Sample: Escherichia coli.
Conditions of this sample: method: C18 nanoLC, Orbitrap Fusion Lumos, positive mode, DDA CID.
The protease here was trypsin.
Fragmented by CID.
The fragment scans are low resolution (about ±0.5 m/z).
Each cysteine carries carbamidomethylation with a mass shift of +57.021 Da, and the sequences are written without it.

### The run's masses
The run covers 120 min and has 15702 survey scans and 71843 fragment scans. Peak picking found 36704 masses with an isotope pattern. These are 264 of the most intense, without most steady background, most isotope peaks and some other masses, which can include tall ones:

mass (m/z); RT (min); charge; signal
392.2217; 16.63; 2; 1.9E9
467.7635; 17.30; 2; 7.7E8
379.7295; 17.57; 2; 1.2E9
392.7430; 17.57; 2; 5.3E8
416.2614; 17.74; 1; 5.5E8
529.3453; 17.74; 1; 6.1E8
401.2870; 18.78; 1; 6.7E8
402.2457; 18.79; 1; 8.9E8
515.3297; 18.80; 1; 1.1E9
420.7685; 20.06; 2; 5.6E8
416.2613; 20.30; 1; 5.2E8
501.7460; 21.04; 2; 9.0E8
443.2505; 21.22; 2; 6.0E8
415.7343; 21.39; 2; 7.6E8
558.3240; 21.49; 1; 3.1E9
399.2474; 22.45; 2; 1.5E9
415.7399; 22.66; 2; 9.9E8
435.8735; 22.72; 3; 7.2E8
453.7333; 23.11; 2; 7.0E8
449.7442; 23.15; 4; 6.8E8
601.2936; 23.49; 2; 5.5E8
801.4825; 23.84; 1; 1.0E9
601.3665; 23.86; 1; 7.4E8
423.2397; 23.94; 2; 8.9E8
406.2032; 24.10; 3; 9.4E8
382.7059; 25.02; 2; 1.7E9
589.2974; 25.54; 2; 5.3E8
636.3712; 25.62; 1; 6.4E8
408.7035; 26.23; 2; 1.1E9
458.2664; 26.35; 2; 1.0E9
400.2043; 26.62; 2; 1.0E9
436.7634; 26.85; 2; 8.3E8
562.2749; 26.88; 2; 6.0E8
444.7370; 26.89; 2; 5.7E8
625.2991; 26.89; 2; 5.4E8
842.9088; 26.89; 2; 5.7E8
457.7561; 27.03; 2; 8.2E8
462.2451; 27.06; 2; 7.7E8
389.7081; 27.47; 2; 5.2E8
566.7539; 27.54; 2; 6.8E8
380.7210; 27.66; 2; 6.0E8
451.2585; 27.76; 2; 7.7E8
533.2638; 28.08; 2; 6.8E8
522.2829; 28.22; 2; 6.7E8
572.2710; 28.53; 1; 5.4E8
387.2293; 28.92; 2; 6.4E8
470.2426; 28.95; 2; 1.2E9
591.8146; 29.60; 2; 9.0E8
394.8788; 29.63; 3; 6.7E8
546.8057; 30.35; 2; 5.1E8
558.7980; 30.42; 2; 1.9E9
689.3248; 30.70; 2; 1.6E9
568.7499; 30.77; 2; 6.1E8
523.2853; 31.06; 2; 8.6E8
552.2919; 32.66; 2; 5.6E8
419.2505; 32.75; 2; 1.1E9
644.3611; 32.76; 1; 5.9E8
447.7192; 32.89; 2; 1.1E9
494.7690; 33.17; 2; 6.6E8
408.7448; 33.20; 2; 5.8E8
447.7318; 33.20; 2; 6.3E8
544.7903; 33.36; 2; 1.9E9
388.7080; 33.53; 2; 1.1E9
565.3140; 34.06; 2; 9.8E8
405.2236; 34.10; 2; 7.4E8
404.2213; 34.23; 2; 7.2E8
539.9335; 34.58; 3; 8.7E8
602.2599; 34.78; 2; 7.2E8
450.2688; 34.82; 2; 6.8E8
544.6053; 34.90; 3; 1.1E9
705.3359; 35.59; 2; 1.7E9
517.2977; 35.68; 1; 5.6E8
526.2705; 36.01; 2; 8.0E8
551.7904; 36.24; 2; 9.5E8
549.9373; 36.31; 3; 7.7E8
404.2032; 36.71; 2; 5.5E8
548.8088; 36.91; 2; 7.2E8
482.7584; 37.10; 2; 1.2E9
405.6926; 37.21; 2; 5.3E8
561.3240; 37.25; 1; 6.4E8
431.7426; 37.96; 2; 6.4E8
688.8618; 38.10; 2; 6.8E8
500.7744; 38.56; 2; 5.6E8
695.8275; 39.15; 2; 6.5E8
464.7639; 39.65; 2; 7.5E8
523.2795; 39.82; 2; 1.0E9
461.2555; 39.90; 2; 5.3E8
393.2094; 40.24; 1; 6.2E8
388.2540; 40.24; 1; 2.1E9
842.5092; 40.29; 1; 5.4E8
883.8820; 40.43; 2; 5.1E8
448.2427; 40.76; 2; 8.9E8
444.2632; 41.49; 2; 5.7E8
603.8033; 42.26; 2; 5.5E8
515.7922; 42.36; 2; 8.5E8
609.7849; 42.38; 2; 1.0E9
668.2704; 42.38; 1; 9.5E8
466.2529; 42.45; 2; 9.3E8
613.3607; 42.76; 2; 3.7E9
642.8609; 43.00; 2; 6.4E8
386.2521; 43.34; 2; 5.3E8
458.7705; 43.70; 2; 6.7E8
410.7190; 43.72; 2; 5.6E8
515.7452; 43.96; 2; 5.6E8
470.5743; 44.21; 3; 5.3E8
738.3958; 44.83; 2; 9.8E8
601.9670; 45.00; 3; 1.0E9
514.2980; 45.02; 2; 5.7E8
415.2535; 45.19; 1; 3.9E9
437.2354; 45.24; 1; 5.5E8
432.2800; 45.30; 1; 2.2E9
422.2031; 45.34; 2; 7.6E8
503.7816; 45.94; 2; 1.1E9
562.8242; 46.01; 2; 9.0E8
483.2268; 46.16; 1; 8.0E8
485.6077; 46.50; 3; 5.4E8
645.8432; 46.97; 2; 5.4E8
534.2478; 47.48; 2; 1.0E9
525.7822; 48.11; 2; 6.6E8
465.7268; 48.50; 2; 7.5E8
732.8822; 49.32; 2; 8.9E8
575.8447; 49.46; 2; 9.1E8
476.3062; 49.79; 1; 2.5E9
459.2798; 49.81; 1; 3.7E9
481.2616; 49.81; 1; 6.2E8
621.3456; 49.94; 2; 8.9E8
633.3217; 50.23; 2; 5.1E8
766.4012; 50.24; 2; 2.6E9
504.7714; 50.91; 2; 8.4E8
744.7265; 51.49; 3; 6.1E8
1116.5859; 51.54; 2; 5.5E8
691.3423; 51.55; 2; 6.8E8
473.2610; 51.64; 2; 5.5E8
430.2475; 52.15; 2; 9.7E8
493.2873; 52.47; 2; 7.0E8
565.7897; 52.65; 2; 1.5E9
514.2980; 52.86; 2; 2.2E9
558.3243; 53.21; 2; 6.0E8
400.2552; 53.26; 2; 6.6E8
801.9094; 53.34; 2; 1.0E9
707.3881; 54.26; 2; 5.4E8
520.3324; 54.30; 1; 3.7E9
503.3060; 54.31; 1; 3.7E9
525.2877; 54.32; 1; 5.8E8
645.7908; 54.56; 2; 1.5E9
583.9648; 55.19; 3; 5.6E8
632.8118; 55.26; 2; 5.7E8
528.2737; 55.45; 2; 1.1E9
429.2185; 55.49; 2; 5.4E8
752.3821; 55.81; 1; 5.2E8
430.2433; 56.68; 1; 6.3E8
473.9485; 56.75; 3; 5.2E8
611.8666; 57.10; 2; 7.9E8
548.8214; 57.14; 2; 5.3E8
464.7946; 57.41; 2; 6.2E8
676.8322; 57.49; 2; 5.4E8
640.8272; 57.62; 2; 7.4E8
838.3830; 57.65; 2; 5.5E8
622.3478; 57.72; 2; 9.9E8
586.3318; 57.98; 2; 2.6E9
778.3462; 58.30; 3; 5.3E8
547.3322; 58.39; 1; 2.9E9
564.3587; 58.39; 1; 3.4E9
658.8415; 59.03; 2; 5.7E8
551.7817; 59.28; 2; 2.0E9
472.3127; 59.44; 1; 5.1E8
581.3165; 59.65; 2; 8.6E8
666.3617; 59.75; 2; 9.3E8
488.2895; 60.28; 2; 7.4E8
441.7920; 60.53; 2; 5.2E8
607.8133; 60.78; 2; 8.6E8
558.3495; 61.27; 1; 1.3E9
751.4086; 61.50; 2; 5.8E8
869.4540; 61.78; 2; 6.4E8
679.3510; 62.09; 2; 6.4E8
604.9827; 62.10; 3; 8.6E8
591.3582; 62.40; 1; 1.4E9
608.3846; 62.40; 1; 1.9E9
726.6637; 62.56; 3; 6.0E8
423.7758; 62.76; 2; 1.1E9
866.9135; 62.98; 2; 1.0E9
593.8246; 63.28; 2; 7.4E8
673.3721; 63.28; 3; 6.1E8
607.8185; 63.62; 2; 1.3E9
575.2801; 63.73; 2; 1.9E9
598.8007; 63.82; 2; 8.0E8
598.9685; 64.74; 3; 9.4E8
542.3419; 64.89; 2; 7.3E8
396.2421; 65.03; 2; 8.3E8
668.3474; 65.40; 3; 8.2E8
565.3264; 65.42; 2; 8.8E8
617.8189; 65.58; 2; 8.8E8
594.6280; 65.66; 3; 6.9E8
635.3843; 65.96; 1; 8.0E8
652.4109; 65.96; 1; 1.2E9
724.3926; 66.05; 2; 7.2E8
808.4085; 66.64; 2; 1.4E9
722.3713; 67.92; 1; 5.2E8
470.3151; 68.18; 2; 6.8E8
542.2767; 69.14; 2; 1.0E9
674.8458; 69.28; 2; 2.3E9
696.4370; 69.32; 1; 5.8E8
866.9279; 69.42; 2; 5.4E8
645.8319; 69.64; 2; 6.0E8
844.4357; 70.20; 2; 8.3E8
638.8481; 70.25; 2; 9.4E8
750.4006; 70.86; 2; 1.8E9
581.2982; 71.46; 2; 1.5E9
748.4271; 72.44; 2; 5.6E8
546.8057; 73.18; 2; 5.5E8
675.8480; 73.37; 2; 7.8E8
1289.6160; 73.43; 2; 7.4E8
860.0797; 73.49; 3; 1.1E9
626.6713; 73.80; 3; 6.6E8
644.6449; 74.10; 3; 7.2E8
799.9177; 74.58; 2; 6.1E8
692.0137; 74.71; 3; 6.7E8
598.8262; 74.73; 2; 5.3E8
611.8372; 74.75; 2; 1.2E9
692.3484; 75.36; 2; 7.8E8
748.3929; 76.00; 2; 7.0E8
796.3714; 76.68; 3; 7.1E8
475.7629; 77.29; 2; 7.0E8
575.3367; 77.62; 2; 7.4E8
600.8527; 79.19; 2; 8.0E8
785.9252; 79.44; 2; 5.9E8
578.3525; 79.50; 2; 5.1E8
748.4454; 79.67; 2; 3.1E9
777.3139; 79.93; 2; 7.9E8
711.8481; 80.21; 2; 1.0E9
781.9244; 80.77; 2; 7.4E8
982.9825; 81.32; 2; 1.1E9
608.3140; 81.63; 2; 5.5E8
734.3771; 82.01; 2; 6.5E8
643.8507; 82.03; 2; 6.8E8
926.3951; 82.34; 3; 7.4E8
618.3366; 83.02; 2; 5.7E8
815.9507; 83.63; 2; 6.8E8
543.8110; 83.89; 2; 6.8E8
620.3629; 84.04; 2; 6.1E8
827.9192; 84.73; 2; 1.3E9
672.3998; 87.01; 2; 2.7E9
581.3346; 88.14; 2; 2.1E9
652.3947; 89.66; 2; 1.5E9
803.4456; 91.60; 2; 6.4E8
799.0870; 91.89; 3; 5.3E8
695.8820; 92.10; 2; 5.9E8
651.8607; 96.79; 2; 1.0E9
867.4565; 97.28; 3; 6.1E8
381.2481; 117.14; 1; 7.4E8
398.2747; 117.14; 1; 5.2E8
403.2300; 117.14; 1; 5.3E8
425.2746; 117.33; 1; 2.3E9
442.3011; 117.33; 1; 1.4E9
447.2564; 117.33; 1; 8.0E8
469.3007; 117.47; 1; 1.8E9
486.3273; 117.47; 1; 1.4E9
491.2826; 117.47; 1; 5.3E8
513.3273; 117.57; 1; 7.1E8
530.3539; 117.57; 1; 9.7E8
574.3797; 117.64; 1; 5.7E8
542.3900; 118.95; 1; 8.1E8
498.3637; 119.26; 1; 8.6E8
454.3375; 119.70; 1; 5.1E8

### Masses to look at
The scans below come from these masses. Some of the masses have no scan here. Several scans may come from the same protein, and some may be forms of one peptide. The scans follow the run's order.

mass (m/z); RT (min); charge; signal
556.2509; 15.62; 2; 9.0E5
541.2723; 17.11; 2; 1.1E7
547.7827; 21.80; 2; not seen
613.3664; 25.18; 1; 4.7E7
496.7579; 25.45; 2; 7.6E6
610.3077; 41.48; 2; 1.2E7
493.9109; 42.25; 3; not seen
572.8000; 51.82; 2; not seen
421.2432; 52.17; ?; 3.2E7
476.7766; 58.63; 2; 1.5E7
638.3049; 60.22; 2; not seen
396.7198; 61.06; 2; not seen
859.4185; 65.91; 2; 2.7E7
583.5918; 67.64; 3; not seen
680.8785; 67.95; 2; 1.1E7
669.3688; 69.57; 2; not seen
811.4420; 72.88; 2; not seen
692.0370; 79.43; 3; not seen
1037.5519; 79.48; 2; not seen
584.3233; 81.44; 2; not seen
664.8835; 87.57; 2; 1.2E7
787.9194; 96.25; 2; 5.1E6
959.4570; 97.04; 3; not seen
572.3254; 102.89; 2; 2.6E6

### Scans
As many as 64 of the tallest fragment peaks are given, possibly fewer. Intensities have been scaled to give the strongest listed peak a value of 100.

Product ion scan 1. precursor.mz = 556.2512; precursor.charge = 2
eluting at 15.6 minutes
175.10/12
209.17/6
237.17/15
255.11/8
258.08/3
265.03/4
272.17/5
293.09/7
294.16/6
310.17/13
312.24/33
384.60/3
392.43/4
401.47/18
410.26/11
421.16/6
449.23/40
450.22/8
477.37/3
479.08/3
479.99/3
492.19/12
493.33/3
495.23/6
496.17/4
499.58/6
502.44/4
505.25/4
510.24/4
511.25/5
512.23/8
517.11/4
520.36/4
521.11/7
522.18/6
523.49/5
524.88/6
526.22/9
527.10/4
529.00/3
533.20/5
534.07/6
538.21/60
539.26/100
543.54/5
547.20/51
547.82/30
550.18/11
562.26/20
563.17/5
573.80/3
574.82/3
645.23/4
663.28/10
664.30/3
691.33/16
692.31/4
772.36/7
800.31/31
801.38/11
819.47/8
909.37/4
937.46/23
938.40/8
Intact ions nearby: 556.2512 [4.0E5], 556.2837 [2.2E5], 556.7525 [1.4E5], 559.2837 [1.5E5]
Ranking:
1. M(+31.99)EQELHHR: probable
Marked peaks:
mz,ion
175.10,y1
265.03,a2
293.09,b2
312.24,y2
410.26,y6(2+)
421.16,b3
449.23,y3
450.22,y3 13C
533.20,b4-NH3
547.20,p-H2O(2+)
550.18,b4
562.26,y4
563.17,y4 13C
645.23,b5-H2O
663.28,b5
664.30,b5 13C
691.33,y5
692.31,y5 13C
772.36,a6
800.31,b6
819.47,y6
909.37,a7
937.46,b7
938.40,b7 13C

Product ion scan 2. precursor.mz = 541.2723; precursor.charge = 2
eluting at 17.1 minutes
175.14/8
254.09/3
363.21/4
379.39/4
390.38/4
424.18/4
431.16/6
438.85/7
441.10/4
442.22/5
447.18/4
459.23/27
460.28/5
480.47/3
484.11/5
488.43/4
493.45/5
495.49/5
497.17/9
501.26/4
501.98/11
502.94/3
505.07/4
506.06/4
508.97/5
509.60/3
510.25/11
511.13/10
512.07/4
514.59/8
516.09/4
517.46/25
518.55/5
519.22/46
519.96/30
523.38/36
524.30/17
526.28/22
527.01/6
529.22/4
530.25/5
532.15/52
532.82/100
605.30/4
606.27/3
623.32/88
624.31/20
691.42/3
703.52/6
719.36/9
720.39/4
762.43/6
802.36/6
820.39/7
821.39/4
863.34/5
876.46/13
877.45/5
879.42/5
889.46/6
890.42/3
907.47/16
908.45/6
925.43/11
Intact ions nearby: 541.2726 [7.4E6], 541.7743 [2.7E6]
Ranking:
1. STNRPYTSR: confident
Marked peaks:
mz,ion
175.14,y1
363.21,y3
442.22,b4-NH3
459.23,b4
460.28,b4 13C
526.28,y4
532.15,p-H2O(2+)
605.30,y5-H2O
623.32,y5
624.31,y5 13C
719.36,b6
720.39,b6 13C
762.43,y6-NH3
802.36,b7-H2O
820.39,b7
821.39,b7 13C
876.46,y7-NH3
877.45,y7-NH3 13C
879.42,a8
889.46,b8-H2O
907.47,b8
908.45,b8 13C

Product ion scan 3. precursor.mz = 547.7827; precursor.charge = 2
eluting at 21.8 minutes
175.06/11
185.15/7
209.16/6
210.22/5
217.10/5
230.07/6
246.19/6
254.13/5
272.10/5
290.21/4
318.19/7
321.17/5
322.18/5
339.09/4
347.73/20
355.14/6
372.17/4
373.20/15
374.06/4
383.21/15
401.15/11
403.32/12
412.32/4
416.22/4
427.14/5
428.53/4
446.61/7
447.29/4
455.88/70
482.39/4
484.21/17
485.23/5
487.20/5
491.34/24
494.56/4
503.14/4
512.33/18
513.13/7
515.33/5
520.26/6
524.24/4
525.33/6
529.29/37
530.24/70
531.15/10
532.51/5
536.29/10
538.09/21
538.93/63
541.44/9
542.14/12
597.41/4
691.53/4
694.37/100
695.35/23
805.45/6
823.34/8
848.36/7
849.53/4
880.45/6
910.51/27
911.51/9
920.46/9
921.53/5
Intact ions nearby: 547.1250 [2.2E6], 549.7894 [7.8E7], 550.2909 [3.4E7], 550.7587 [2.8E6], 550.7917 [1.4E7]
Ranking:
1. LASEPIGHDR: confident
Marked peaks:
mz,ion
175.06,y1
185.15,b2
254.13,b3-H2O
290.21,y2
347.73,y6(2+)
373.20,a4
383.21,b4-H2O
401.15,b4
403.32,b8(2+) or y7-H2O(2+)
427.14,y3
455.88,y8(2+)
484.21,y4
485.23,y4 13C
491.34,y9(2+)
538.93,p-H2O(2+)
597.41,y5
694.37,y6
695.35,y6 13C
823.34,y7
910.51,y8
911.51,y8 13C
920.46,b9
921.53,b9 13C

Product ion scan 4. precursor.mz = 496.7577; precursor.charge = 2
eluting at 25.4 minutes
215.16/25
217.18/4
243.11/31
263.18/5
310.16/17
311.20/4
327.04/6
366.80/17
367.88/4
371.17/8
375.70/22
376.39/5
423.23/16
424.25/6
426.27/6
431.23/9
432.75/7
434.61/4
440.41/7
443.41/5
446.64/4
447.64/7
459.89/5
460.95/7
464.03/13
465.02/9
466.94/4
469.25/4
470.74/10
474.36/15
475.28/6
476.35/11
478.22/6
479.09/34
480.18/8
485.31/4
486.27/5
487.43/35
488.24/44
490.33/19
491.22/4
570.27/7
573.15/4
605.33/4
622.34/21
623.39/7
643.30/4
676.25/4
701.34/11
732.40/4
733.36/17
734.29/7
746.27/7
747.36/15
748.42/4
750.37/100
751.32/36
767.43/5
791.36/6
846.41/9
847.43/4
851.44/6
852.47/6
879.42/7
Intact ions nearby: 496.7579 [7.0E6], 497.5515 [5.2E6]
Ranking:
1. LEQQALM(+31.99)K: probable
Marked peaks:
mz,ion
215.16,a2
243.11,b2
310.16,y2
371.17,b3
375.70,y6(2+)
423.23,y3
424.25,y3 13C
431.23,y7-H2O(2+)
488.24,p-H2O(2+)
570.27,b5
605.33,y5-NH3
622.34,y5
623.39,y5 13C
732.40,y6-H2O
733.36,y6-NH3
734.29,y6-NH3 13C
750.37,y6
751.32,y6 13C
846.41,b7
847.43,b7 13C
879.42,y7

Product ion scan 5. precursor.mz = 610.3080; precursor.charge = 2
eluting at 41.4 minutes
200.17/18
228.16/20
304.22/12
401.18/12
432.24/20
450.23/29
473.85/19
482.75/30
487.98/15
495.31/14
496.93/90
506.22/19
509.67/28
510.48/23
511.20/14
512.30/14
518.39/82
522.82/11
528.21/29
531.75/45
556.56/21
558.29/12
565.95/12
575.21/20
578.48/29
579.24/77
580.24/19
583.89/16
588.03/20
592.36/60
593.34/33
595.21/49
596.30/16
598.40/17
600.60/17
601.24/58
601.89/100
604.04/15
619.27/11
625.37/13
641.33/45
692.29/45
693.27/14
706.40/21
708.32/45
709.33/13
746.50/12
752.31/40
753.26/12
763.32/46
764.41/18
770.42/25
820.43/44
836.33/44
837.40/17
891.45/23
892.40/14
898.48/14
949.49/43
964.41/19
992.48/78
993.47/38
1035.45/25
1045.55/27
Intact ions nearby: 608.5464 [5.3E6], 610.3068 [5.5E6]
Ranking:
1. NITQAIEQM(+15.99)R: confident
Marked peaks:
mz,ion
200.17,a2
228.16,b2
304.22,y2-H2O
432.24,y3-H2O
450.23,y3
496.93,y8(2+)
511.20,b5-NH3
528.21,b5
579.24,y4
580.24,y4 13C
601.24,p-H2O(2+)
641.33,b6
692.29,y5
693.27,y5 13C
763.32,y6
764.41,y6 13C
770.42,b7
891.45,y7
892.40,y7 13C
898.48,b8
992.48,y8
993.47,y8 13C
1045.55,b9

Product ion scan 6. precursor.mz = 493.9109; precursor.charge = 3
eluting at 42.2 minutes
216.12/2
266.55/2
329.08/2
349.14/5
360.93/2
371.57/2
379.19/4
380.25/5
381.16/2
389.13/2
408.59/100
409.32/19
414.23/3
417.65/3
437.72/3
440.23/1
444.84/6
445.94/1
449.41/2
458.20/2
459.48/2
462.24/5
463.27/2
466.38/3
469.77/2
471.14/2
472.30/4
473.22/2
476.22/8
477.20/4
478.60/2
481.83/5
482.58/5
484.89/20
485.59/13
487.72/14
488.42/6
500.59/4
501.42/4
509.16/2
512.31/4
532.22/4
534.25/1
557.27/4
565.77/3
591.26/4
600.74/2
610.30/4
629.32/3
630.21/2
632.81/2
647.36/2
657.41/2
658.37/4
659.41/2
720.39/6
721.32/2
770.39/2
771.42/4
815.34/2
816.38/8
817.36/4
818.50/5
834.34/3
Ranking:
1. RLDM(+15.99)LNEELSDK as its M+1 isotope: confident
Marked peaks:
mz,ion
349.14,y3
380.25,b6(2+)
408.59,y7-H2O(2+)
417.65,y7(2+)
444.84,b7(2+)
462.24,y4
463.27,y4 13C
487.72,p-H2O(3+)
532.22,b4
565.77,b9(2+)
591.26,y5
720.39,y6
721.32,y6 13C
816.38,y7-H2O
817.36,y7-H2O 13C
834.34,y7

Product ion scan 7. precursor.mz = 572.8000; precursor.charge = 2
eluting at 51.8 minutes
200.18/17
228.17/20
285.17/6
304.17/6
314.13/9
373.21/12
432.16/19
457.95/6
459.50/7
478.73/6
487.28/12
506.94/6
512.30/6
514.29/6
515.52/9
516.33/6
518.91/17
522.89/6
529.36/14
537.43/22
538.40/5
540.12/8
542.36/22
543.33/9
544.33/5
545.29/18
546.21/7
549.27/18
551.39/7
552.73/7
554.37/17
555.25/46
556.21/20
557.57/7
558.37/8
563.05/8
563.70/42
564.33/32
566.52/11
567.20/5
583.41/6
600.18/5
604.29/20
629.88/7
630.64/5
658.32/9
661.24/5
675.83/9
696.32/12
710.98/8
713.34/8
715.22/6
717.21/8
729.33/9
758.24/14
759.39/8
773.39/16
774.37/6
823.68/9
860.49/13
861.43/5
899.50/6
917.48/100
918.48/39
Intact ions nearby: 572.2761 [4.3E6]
Ranking:
1. NLGSDLIQER: confident
Marked peaks:
mz,ion
200.18,a2
228.17,b2
285.17,b3
304.17,y2
432.16,y3
487.28,b5
545.29,y4
546.21,y4 13C
563.70,p-H2O(2+)
583.41,b6-NH3
600.18,b6
658.32,y5
696.32,b7-NH3
713.34,b7
773.39,y6
774.37,y6 13C
860.49,y7
861.43,y7 13C
899.50,y8-H2O
917.48,y8
918.48,y8 13C

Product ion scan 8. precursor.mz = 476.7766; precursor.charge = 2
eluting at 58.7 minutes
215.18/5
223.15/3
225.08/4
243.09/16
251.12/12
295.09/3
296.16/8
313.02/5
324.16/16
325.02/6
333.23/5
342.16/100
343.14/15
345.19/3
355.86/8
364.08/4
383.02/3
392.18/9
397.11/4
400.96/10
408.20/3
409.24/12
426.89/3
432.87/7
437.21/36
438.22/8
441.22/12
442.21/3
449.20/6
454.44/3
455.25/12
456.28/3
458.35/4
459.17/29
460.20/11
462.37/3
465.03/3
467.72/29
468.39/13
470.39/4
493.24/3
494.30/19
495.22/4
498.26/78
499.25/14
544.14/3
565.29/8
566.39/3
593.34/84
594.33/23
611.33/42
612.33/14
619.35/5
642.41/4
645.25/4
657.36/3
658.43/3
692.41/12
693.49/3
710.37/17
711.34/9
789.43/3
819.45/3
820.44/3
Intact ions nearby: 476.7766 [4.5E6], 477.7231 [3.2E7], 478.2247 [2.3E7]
Ranking:
1. ELVLGVVSH: confident
Marked peaks:
mz,ion
215.18,a2
243.09,y2 or b2
324.16,b3-H2O or y3-H2O
342.16,y3 or b3
355.86,y7(2+)
437.21,b4-H2O
438.22,b4-H2O 13C
441.22,y4
442.21,y4 13C
455.25,b4
456.28,b4 13C
467.72,p-H2O(2+)
494.30,b5-H2O
495.22,b5-H2O 13C
498.26,y5
499.25,y5 13C
593.34,b6-H2O
594.33,b6-H2O 13C
611.33,y6
612.33,y6 13C
692.41,b7-H2O or y7-H2O
710.37,y7 or b7

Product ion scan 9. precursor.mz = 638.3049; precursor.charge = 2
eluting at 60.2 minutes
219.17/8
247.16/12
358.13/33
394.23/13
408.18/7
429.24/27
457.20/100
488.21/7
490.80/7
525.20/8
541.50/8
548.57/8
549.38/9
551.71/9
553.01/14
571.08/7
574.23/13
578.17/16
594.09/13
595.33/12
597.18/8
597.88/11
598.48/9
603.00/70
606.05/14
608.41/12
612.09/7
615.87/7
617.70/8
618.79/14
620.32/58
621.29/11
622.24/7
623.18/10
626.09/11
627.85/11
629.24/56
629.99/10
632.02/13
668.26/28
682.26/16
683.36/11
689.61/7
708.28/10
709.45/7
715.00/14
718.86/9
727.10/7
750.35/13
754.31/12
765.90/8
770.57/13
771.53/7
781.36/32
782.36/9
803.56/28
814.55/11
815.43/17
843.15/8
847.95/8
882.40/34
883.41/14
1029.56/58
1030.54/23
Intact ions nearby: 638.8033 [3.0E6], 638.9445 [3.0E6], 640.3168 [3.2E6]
Ranking:
1. M(+15.99)VFTLDNYTR: confident
Marked peaks:
mz,ion
219.17,a2
247.16,b2
394.23,b3
608.41,b5
629.24,p-H2O(2+)
668.26,y5
781.36,y6
782.36,y6 13C
882.40,y7
883.41,y7 13C
1029.56,y8
1030.54,y8 13C

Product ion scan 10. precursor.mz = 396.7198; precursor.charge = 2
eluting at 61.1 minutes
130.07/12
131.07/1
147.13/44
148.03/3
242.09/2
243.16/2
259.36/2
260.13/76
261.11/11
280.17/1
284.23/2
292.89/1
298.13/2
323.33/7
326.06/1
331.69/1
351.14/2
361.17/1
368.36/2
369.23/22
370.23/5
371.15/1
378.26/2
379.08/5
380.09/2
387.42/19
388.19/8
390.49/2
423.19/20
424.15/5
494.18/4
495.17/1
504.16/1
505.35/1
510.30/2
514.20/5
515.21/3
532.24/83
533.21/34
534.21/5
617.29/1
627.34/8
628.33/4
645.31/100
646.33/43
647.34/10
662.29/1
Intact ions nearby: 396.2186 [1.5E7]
Ranking:
1. GDPVYLK as its M+1 isotope: probable
Marked peaks:
mz,ion
130.07,y1-NH3
147.13,y1
243.16,y2-NH3
260.13,y2
369.23,b4
370.23,b4 13C
387.42,p-H2O(2+)
423.19,y3
424.15,y3 13C
514.20,b5-H2O
532.24,b5
533.21,b5 13C
627.34,b6-H2O
645.31,b6
646.33,b6 13C

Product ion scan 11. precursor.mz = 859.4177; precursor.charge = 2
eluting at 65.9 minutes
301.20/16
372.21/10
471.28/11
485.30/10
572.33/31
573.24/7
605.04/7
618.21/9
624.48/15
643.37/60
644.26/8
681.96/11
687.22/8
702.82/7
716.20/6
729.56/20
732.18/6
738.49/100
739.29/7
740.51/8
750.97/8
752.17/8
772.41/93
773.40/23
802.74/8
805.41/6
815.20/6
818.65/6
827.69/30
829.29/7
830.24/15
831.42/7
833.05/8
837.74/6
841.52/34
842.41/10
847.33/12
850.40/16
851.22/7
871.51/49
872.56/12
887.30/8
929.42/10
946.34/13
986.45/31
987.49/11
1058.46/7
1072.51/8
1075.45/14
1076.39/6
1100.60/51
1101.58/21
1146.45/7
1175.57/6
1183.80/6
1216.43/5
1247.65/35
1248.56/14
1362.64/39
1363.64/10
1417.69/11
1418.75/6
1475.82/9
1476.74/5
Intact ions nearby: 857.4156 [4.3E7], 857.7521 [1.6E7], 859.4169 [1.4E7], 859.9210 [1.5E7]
Ranking:
1. LELDM(+15.99)NDVEASLAGPK: confident
Marked peaks:
mz,ion
301.20,y3
372.21,y4
471.28,b4
485.30,y5
572.33,y6
573.24,y6 13C
618.21,b5
624.48,y12(2+)
643.37,y7
644.26,y7 13C
681.96,y13(2+)
729.56,y14-H2O(2+)
732.18,b6
738.49,y14(2+)
772.41,y8
773.40,y8 13C
829.29,b7-H2O
830.24,b7-NH3
831.42,b7-NH3 13C
847.33,b7
850.40,p-H2O(2+)
871.51,y9
872.56,y9 13C
929.42,b8-NH3
946.34,b8
986.45,y10
987.49,y10 13C
1058.46,b9-NH3
1075.45,b9
1076.39,b9 13C
1100.60,y11
1101.58,y11 13C
1146.45,b10
1216.43,b11-NH3
1247.65,y12
1248.56,y12 13C
1362.64,y13
1363.64,y13 13C
1417.69,b13
1418.75,b13 13C
1475.82,y14
1476.74,y14 13C

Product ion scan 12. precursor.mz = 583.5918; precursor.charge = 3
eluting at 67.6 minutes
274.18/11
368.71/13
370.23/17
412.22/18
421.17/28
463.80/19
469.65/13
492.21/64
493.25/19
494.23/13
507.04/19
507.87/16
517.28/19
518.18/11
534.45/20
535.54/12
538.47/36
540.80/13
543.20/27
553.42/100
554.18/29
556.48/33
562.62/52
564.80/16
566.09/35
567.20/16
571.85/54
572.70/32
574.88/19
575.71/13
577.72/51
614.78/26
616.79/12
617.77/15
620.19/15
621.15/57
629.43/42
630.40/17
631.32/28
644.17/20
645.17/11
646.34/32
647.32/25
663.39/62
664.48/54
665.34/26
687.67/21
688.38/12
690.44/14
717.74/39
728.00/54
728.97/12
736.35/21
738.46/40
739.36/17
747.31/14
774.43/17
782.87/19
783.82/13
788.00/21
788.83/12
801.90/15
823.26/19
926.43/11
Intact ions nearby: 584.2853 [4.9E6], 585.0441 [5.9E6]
Ranking:
1. ALANFM(+15.99)FDSDEAM(+15.99)VR: confident
Marked peaks:
mz,ion
274.18,y2
370.23,b4
412.22,y7(2+)
421.17,y3
463.80,b8(2+)
469.65,y8(2+)
492.21,y4
493.25,y4 13C
517.28,b5
543.20,y9(2+)
564.80,b10(2+)
577.72,p-H2O(3+)
616.79,y10(2+)
621.15,y5
629.43,b11(2+)
690.44,y11(2+)
736.35,y6
738.46,b13(2+)
747.31,y12(2+)
782.87,y13(2+)
788.00,b14(2+)
823.26,y7
926.43,b8

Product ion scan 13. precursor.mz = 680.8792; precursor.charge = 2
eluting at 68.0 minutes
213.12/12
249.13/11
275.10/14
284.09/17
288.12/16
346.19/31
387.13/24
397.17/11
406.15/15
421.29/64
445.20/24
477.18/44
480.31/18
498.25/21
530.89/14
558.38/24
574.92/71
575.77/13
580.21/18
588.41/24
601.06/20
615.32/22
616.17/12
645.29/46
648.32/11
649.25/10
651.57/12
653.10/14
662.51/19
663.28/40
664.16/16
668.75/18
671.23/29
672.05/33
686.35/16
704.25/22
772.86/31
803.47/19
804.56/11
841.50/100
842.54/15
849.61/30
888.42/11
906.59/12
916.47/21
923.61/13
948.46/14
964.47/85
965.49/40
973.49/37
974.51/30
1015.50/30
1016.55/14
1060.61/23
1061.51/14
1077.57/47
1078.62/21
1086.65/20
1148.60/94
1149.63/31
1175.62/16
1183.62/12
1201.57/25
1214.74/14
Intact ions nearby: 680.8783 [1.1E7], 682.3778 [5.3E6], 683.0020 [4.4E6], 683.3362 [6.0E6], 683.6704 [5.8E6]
Ranking:
1. VLALDM(+31.99)GALVAGAK: probable
Marked peaks:
mz,ion
213.12,b2
275.10,y3
284.09,b3
346.19,y4
397.17,b4
445.20,y5
558.38,y6
574.92,y12(2+)
672.05,p-H2O(2+)
686.35,y8
803.47,b8
804.56,b8 13C
916.47,b9
964.47,y10
965.49,y10 13C
1015.50,b10
1016.55,b10 13C
1077.57,y11
1078.62,y11 13C
1086.65,b11
1148.60,y12
1149.63,y12 13C
1214.74,b13

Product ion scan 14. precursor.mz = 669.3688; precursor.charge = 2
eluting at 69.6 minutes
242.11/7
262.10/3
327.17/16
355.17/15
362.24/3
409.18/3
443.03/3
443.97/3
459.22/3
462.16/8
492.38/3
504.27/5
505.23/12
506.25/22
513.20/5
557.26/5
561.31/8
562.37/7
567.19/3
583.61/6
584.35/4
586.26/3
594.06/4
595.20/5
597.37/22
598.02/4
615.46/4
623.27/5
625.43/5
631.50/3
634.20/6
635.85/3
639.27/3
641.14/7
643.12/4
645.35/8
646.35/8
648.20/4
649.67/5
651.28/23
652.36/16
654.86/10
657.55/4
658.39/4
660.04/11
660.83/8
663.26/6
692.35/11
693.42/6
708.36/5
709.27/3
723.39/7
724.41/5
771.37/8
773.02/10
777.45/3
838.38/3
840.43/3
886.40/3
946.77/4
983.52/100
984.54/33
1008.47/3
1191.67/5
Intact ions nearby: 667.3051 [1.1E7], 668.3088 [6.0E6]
Ranking:
1. SGPLPDPIETAIK: confident
Marked peaks:
mz,ion
242.11,b3
327.17,a4
355.17,b4
492.38,y9(2+)
561.31,y5
567.19,b6
597.37,y11(2+)
646.35,b7-H2O
771.37,y7
777.45,b8
886.40,y8
983.52,y9
984.54,y9 13C
1191.67,b12

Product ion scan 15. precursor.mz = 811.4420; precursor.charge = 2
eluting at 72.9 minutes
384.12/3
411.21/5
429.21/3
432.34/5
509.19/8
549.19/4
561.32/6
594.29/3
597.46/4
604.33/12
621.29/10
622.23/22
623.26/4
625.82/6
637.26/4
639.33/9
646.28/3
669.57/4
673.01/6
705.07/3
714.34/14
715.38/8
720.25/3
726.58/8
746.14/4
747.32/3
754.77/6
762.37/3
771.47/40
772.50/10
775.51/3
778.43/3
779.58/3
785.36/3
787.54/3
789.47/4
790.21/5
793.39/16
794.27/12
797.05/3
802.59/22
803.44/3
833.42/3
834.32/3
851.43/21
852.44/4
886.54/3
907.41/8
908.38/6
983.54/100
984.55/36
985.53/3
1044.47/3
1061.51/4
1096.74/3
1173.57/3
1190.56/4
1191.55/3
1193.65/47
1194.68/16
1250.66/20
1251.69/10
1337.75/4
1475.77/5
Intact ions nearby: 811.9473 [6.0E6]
Against scan 14, the neutral mass is about 284.15 Da heavier. The peaks in common include scan 14's y5, y7, y8, y9 and y11(2+). Shifted by that mass: that scan's b4 to 639.33 (b7 here), b6 to 851.43 (b9 here), b8 to 1061.51 (b11 here), b12 to 1475.77 (b15 here).
Ranking:
1. IGNSGPLPDPIETAIK: confident
Marked peaks:
mz,ion
411.21,b5-H2O
429.21,b5
432.34,y4
509.19,b6-NH3
561.32,y5
597.46,y11(2+)
621.29,b7-H2O
622.23,b7-NH3
623.26,b7-NH3 13C
625.82,y12(2+)
639.33,b7
726.58,y14(2+)
771.47,y7
772.50,y7 13C
802.59,p-H2O(2+)
833.42,b9-H2O
834.32,b9-NH3
851.43,b9
852.44,b9 13C
886.54,y8
983.54,y9
984.55,y9 13C
1044.47,b11-NH3
1061.51,b11
1096.74,y10
1173.57,b12-NH3
1190.56,b12
1191.55,b12 13C
1193.65,y11
1194.68,y11 13C
1250.66,y12
1251.69,y12 13C
1337.75,y13
1475.77,b15

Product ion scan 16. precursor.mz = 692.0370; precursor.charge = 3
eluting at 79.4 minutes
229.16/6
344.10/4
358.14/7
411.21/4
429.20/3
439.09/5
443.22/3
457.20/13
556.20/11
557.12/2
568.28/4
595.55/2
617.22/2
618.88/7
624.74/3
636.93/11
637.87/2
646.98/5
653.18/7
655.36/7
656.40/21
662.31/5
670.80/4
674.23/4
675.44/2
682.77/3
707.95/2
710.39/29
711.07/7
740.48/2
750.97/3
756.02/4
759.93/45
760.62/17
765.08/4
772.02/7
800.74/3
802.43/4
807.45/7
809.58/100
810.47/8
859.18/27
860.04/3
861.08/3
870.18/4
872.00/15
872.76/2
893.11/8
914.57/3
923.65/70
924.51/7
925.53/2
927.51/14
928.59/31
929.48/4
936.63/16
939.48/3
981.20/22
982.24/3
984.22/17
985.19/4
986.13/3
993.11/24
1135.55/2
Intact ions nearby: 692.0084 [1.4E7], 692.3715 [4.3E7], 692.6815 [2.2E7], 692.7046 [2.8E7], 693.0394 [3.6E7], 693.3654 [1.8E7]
Ranking:
1. IDEVVVFHPLGEQHIASIA: confident
Marked peaks:
mz,ion
229.16,b2
358.14,b3
457.20,b4
556.20,b5
557.12,b5 13C
568.28,y11(2+)
636.93,y12(2+)
655.36,b6
710.39,y13(2+)
759.93,y14(2+)
802.43,b7
809.58,y15(2+)
859.18,y16(2+)
893.11,b16(2+)
923.65,y17(2+)
927.51,b17-H2O(2+)
936.63,b17(2+)
939.48,b8
981.20,y18(2+)
984.22,b18-H2O(2+)
993.11,b18(2+)
1135.55,y11

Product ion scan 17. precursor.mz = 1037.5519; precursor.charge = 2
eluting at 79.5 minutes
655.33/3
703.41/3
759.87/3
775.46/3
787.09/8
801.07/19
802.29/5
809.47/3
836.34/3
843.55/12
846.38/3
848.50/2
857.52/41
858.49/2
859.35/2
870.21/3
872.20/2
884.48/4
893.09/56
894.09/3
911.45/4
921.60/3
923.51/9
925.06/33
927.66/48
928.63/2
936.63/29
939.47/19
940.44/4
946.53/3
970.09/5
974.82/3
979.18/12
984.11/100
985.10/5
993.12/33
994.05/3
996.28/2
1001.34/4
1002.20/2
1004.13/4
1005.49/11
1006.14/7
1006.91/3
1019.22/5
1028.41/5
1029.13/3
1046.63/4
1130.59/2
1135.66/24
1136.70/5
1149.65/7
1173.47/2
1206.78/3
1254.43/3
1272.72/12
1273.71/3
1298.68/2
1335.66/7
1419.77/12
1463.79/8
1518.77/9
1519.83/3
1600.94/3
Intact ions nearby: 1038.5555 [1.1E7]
The same neutral mass as scan 16, at another charge and at about the same time. Shared peaks include that scan's b8, b16(2+), b17(2+), b18(2+), y11, y14(2+), y15(2+) and y17(2+).
Ranking:
1. IDEVVVFHPLGEQHIASIA: confident
Marked peaks:
mz,ion
655.33,b6
759.87,y14(2+)
809.47,y15(2+)
857.52,b15(2+)
893.09,b16(2+)
911.45,a8
921.60,b8-H2O
923.51,y17(2+)
927.66,b17-H2O(2+)
936.63,b17(2+)
939.47,b8
940.44,b8 13C
984.11,b18-H2O(2+)
993.12,b18(2+)
1135.66,y11
1136.70,y11 13C
1149.65,b10
1206.78,b11
1272.72,y12
1273.71,y12 13C
1335.66,b12
1419.77,y13
1463.79,b13
1518.77,y14
1519.83,y14 13C

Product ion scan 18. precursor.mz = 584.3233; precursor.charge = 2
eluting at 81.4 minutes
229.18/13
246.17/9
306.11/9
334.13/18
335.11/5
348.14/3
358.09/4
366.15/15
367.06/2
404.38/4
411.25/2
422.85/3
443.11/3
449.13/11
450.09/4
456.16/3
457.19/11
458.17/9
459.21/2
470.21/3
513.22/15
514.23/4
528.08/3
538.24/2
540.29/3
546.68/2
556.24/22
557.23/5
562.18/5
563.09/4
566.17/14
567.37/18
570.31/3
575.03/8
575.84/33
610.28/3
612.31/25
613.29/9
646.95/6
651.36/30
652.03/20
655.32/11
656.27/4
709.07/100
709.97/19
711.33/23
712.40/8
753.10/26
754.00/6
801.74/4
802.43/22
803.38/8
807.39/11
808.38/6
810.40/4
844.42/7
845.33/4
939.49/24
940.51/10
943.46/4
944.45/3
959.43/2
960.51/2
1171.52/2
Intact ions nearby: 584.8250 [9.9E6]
Against scan 16, the neutral mass is about 906.46 Da lighter. The peaks in common include that scan's b3, b4, b5, b6 and b7.
Ranking:
1. IDEVVVFHPL: confident
Marked peaks:
mz,ion
229.18,y2 or b2
348.14,y3-H2O
358.09,b3
366.15,y3
367.06,y3 13C
457.19,b4
513.22,y4
514.23,y4 13C
538.24,b5-H2O
556.24,b5
557.23,b5 13C
612.31,y5
613.29,y5 13C
655.32,b6
656.27,b6 13C
711.33,y6
712.40,y6 13C
802.43,b7
803.38,b7 13C
810.40,y7
939.49,y8 or b8

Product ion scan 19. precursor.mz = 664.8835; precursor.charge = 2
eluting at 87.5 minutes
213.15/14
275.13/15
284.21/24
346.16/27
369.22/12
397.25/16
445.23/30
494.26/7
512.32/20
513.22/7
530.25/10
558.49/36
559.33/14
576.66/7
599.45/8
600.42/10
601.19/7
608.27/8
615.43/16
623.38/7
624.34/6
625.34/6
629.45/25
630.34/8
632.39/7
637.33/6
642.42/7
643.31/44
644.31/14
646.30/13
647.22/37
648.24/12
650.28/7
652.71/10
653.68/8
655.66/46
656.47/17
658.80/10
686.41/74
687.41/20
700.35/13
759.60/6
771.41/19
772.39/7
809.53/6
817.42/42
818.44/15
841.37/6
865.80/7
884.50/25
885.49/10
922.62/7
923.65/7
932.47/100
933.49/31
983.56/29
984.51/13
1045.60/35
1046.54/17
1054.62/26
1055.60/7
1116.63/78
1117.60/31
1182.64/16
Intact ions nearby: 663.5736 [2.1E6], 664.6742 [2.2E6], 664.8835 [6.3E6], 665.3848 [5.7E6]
Compared with scan 13, the neutral mass is about 31.99 Da lighter. Shared peaks include scan 13's b2, b3, b4, y3, y4, y5, y6 and y8. Moved by the same mass: that scan's b8 to 771.41, b9 to 884.50, b10 to 983.56, b11 to 1054.62, b13 to 1182.64.
Ranking:
1. VLALDMGALVAGAK: confident
Marked peaks:
mz,ion
213.15,b2
275.13,y3
284.21,b3
346.16,y4
369.22,a4
397.25,b4
445.23,y5
494.26,b5-H2O
512.32,b5
513.22,b5 13C
558.49,y6
559.33,y6 13C
615.43,y13(2+) or a6
625.34,b6-H2O
629.45,y7
630.34,y7 13C
643.31,b6
644.31,b6 13C
655.66,p-H2O(2+)
686.41,y8
687.41,y8 13C
700.35,b7
771.41,b8
772.39,b8 13C
817.42,y9
818.44,y9 13C
884.50,b9
885.49,b9 13C
932.47,y10
933.49,y10 13C
983.56,b10
984.51,b10 13C
1045.60,y11
1046.54,y11 13C
1054.62,b11
1055.60,b11 13C
1116.63,y12
1117.60,y12 13C
1182.64,b13

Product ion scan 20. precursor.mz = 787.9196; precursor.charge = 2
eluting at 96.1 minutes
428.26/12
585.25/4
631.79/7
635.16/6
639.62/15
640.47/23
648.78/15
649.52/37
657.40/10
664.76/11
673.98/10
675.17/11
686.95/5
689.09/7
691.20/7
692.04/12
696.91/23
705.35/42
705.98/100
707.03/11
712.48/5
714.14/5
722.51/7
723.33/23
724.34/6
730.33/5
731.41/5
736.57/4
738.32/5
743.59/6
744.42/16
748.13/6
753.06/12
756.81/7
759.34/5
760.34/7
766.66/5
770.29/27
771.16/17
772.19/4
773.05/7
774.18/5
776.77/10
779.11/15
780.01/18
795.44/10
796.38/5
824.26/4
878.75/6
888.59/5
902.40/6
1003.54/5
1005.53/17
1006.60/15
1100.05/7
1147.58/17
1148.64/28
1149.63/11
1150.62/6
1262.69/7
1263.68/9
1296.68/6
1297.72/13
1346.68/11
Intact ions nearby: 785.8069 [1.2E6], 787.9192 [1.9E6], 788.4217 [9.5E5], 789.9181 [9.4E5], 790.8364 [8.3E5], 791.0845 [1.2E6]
Ranking:
1. AGLADPNRPIGSFLF: confident
Marked peaks:
mz,ion
428.26,b5
631.79,y11(2+)
648.78,b13(2+)
705.35,b14(2+)
779.11,p-H2O(2+)
795.44,b8
796.38,b8 13C
1005.53,b10
1147.58,y10
1262.69,y11
1296.68,b13

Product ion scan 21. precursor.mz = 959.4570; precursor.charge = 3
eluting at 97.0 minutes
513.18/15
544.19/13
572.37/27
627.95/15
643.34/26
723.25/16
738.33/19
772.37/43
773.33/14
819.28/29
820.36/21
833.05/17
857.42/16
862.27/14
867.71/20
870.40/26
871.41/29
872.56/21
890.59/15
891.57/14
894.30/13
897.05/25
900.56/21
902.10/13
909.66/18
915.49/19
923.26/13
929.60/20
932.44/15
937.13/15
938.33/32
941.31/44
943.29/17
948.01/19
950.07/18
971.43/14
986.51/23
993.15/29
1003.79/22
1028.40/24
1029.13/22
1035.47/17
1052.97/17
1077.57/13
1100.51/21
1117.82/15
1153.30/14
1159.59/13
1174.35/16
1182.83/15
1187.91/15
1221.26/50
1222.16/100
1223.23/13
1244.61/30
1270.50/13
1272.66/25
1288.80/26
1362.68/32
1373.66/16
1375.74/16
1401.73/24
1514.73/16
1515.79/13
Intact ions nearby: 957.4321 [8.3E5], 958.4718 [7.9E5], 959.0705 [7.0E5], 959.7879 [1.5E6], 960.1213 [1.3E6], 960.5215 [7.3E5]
Compared with scan 11, the neutral mass is about 1158.53 Da heavier. Recurring here: that scan's y6, y7, y8, y9, y10, y11, y13 and y14(2+).
Ranking:
1. NPGDEPIFTSTLELDM(+15.99)NDVEASLAGPK: confident
Marked peaks:
mz,ion
513.18,b5
572.37,y6
643.34,y7
723.25,b7
738.33,y14(2+)
772.37,y8
773.33,y8 13C
870.40,b8
871.41,y9
872.56,y9 13C
937.13,b17-H2O(2+)
971.43,b9
986.51,y10
1052.97,b19(2+)
1077.57,y20(2+)
1100.51,y11
1117.82,b20(2+)
1153.30,b21(2+)
1159.59,b11
1182.83,y22(2+)
1272.66,b12
1288.80,b24(2+)
1362.68,y13
1401.73,b13
1514.73,b14
1515.79,b14 13C

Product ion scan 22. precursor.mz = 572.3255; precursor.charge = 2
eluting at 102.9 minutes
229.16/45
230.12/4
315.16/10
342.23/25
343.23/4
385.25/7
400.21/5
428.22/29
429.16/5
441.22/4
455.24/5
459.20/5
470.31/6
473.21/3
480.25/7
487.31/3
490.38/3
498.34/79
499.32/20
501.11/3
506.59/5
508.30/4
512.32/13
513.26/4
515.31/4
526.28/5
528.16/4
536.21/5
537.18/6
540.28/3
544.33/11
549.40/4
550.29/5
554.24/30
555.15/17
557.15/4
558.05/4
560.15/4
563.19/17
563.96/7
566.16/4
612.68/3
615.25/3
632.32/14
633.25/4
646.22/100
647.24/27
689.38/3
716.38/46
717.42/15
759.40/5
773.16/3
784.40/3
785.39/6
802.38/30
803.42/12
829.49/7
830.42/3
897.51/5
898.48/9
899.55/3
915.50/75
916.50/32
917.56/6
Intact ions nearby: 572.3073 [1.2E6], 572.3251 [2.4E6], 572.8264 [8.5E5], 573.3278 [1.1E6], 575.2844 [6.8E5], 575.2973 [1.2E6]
Ranking:
1. SNLIGM(+15.99)GILPL: confident
Marked peaks:
mz,ion
229.16,y2
315.16,b3
342.23,y3
400.21,a4
428.22,b4
429.16,b4 13C
455.24,y4
512.32,y5
513.26,y5 13C
563.19,p-H2O(2+)
615.25,b6-NH3
632.32,b6
633.25,b6 13C
689.38,b7
716.38,y7
717.42,y7 13C
784.40,b8-H2O
785.39,b8-NH3
802.38,b8
803.42,b8 13C
829.49,y8
830.42,y8 13C
897.51,b9-H2O
898.48,b9-NH3
899.55,b9-NH3 13C
915.50,b9
916.50,b9 13C

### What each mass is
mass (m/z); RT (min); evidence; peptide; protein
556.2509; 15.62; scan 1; M(+31.99)EQELHHR; clpB
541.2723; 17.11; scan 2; STNRPYTSR; fbp
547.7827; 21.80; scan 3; LASEPIGHDR; acnA
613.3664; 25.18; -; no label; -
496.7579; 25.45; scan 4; LEQQALM(+31.99)K; clpB
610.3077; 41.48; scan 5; NITQAIEQM(+15.99)R; clpB
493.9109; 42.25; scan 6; RLDM(+15.99)LNEELSDK as its M+1 isotope; clpB
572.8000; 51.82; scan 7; NLGSDLIQER; clpB
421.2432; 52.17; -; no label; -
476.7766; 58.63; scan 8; ELVLGVVSH; clpB
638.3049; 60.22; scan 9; M(+15.99)VFTLDNYTR; potB
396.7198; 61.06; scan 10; GDPVYLK as its M+1 isotope; acnA
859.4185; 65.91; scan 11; LELDM(+15.99)NDVEASLAGPK; acnA
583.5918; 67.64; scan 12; ALANFM(+15.99)FDSDEAM(+15.99)VR; clpB
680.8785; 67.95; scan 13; VLALDM(+31.99)GALVAGAK; clpB
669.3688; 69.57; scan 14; SGPLPDPIETAIK; acnA
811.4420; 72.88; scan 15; IGNSGPLPDPIETAIK; acnA
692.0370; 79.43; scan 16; IDEVVVFHPLGEQHIASIA; clpB
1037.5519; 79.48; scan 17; IDEVVVFHPLGEQHIASIA; clpB
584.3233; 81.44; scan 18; IDEVVVFHPL; clpB
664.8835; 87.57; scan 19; VLALDMGALVAGAK; clpB
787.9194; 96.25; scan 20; AGLADPNRPIGSFLF; clpB
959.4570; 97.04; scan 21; NPGDEPIFTSTLELDM(+15.99)NDVEASLAGPK; acnA
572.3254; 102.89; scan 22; SNLIGM(+15.99)GILPL; acnA

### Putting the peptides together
- Scans 1, 4, 5, 6, 7, 8, 12, 13, 16, 17, 18, 19 and 20: 11 peptides of Chaperone protein ClpB (clpB, P63285). These scans cover residues 135-144, 237-250, 424-431, 440-451, 562-569, 589-603, 617-631, 719-728, 739-747 and 757-775 of its 857 residues.
- Scans 3, 10, 11, 14, 15, 21 and 22: 7 peptides of Aconitate hydratase A (acnA, P25516). These scans cover residues 352-378, 505-520, 568-577, 579-585 and 804-814 of its 891 residues.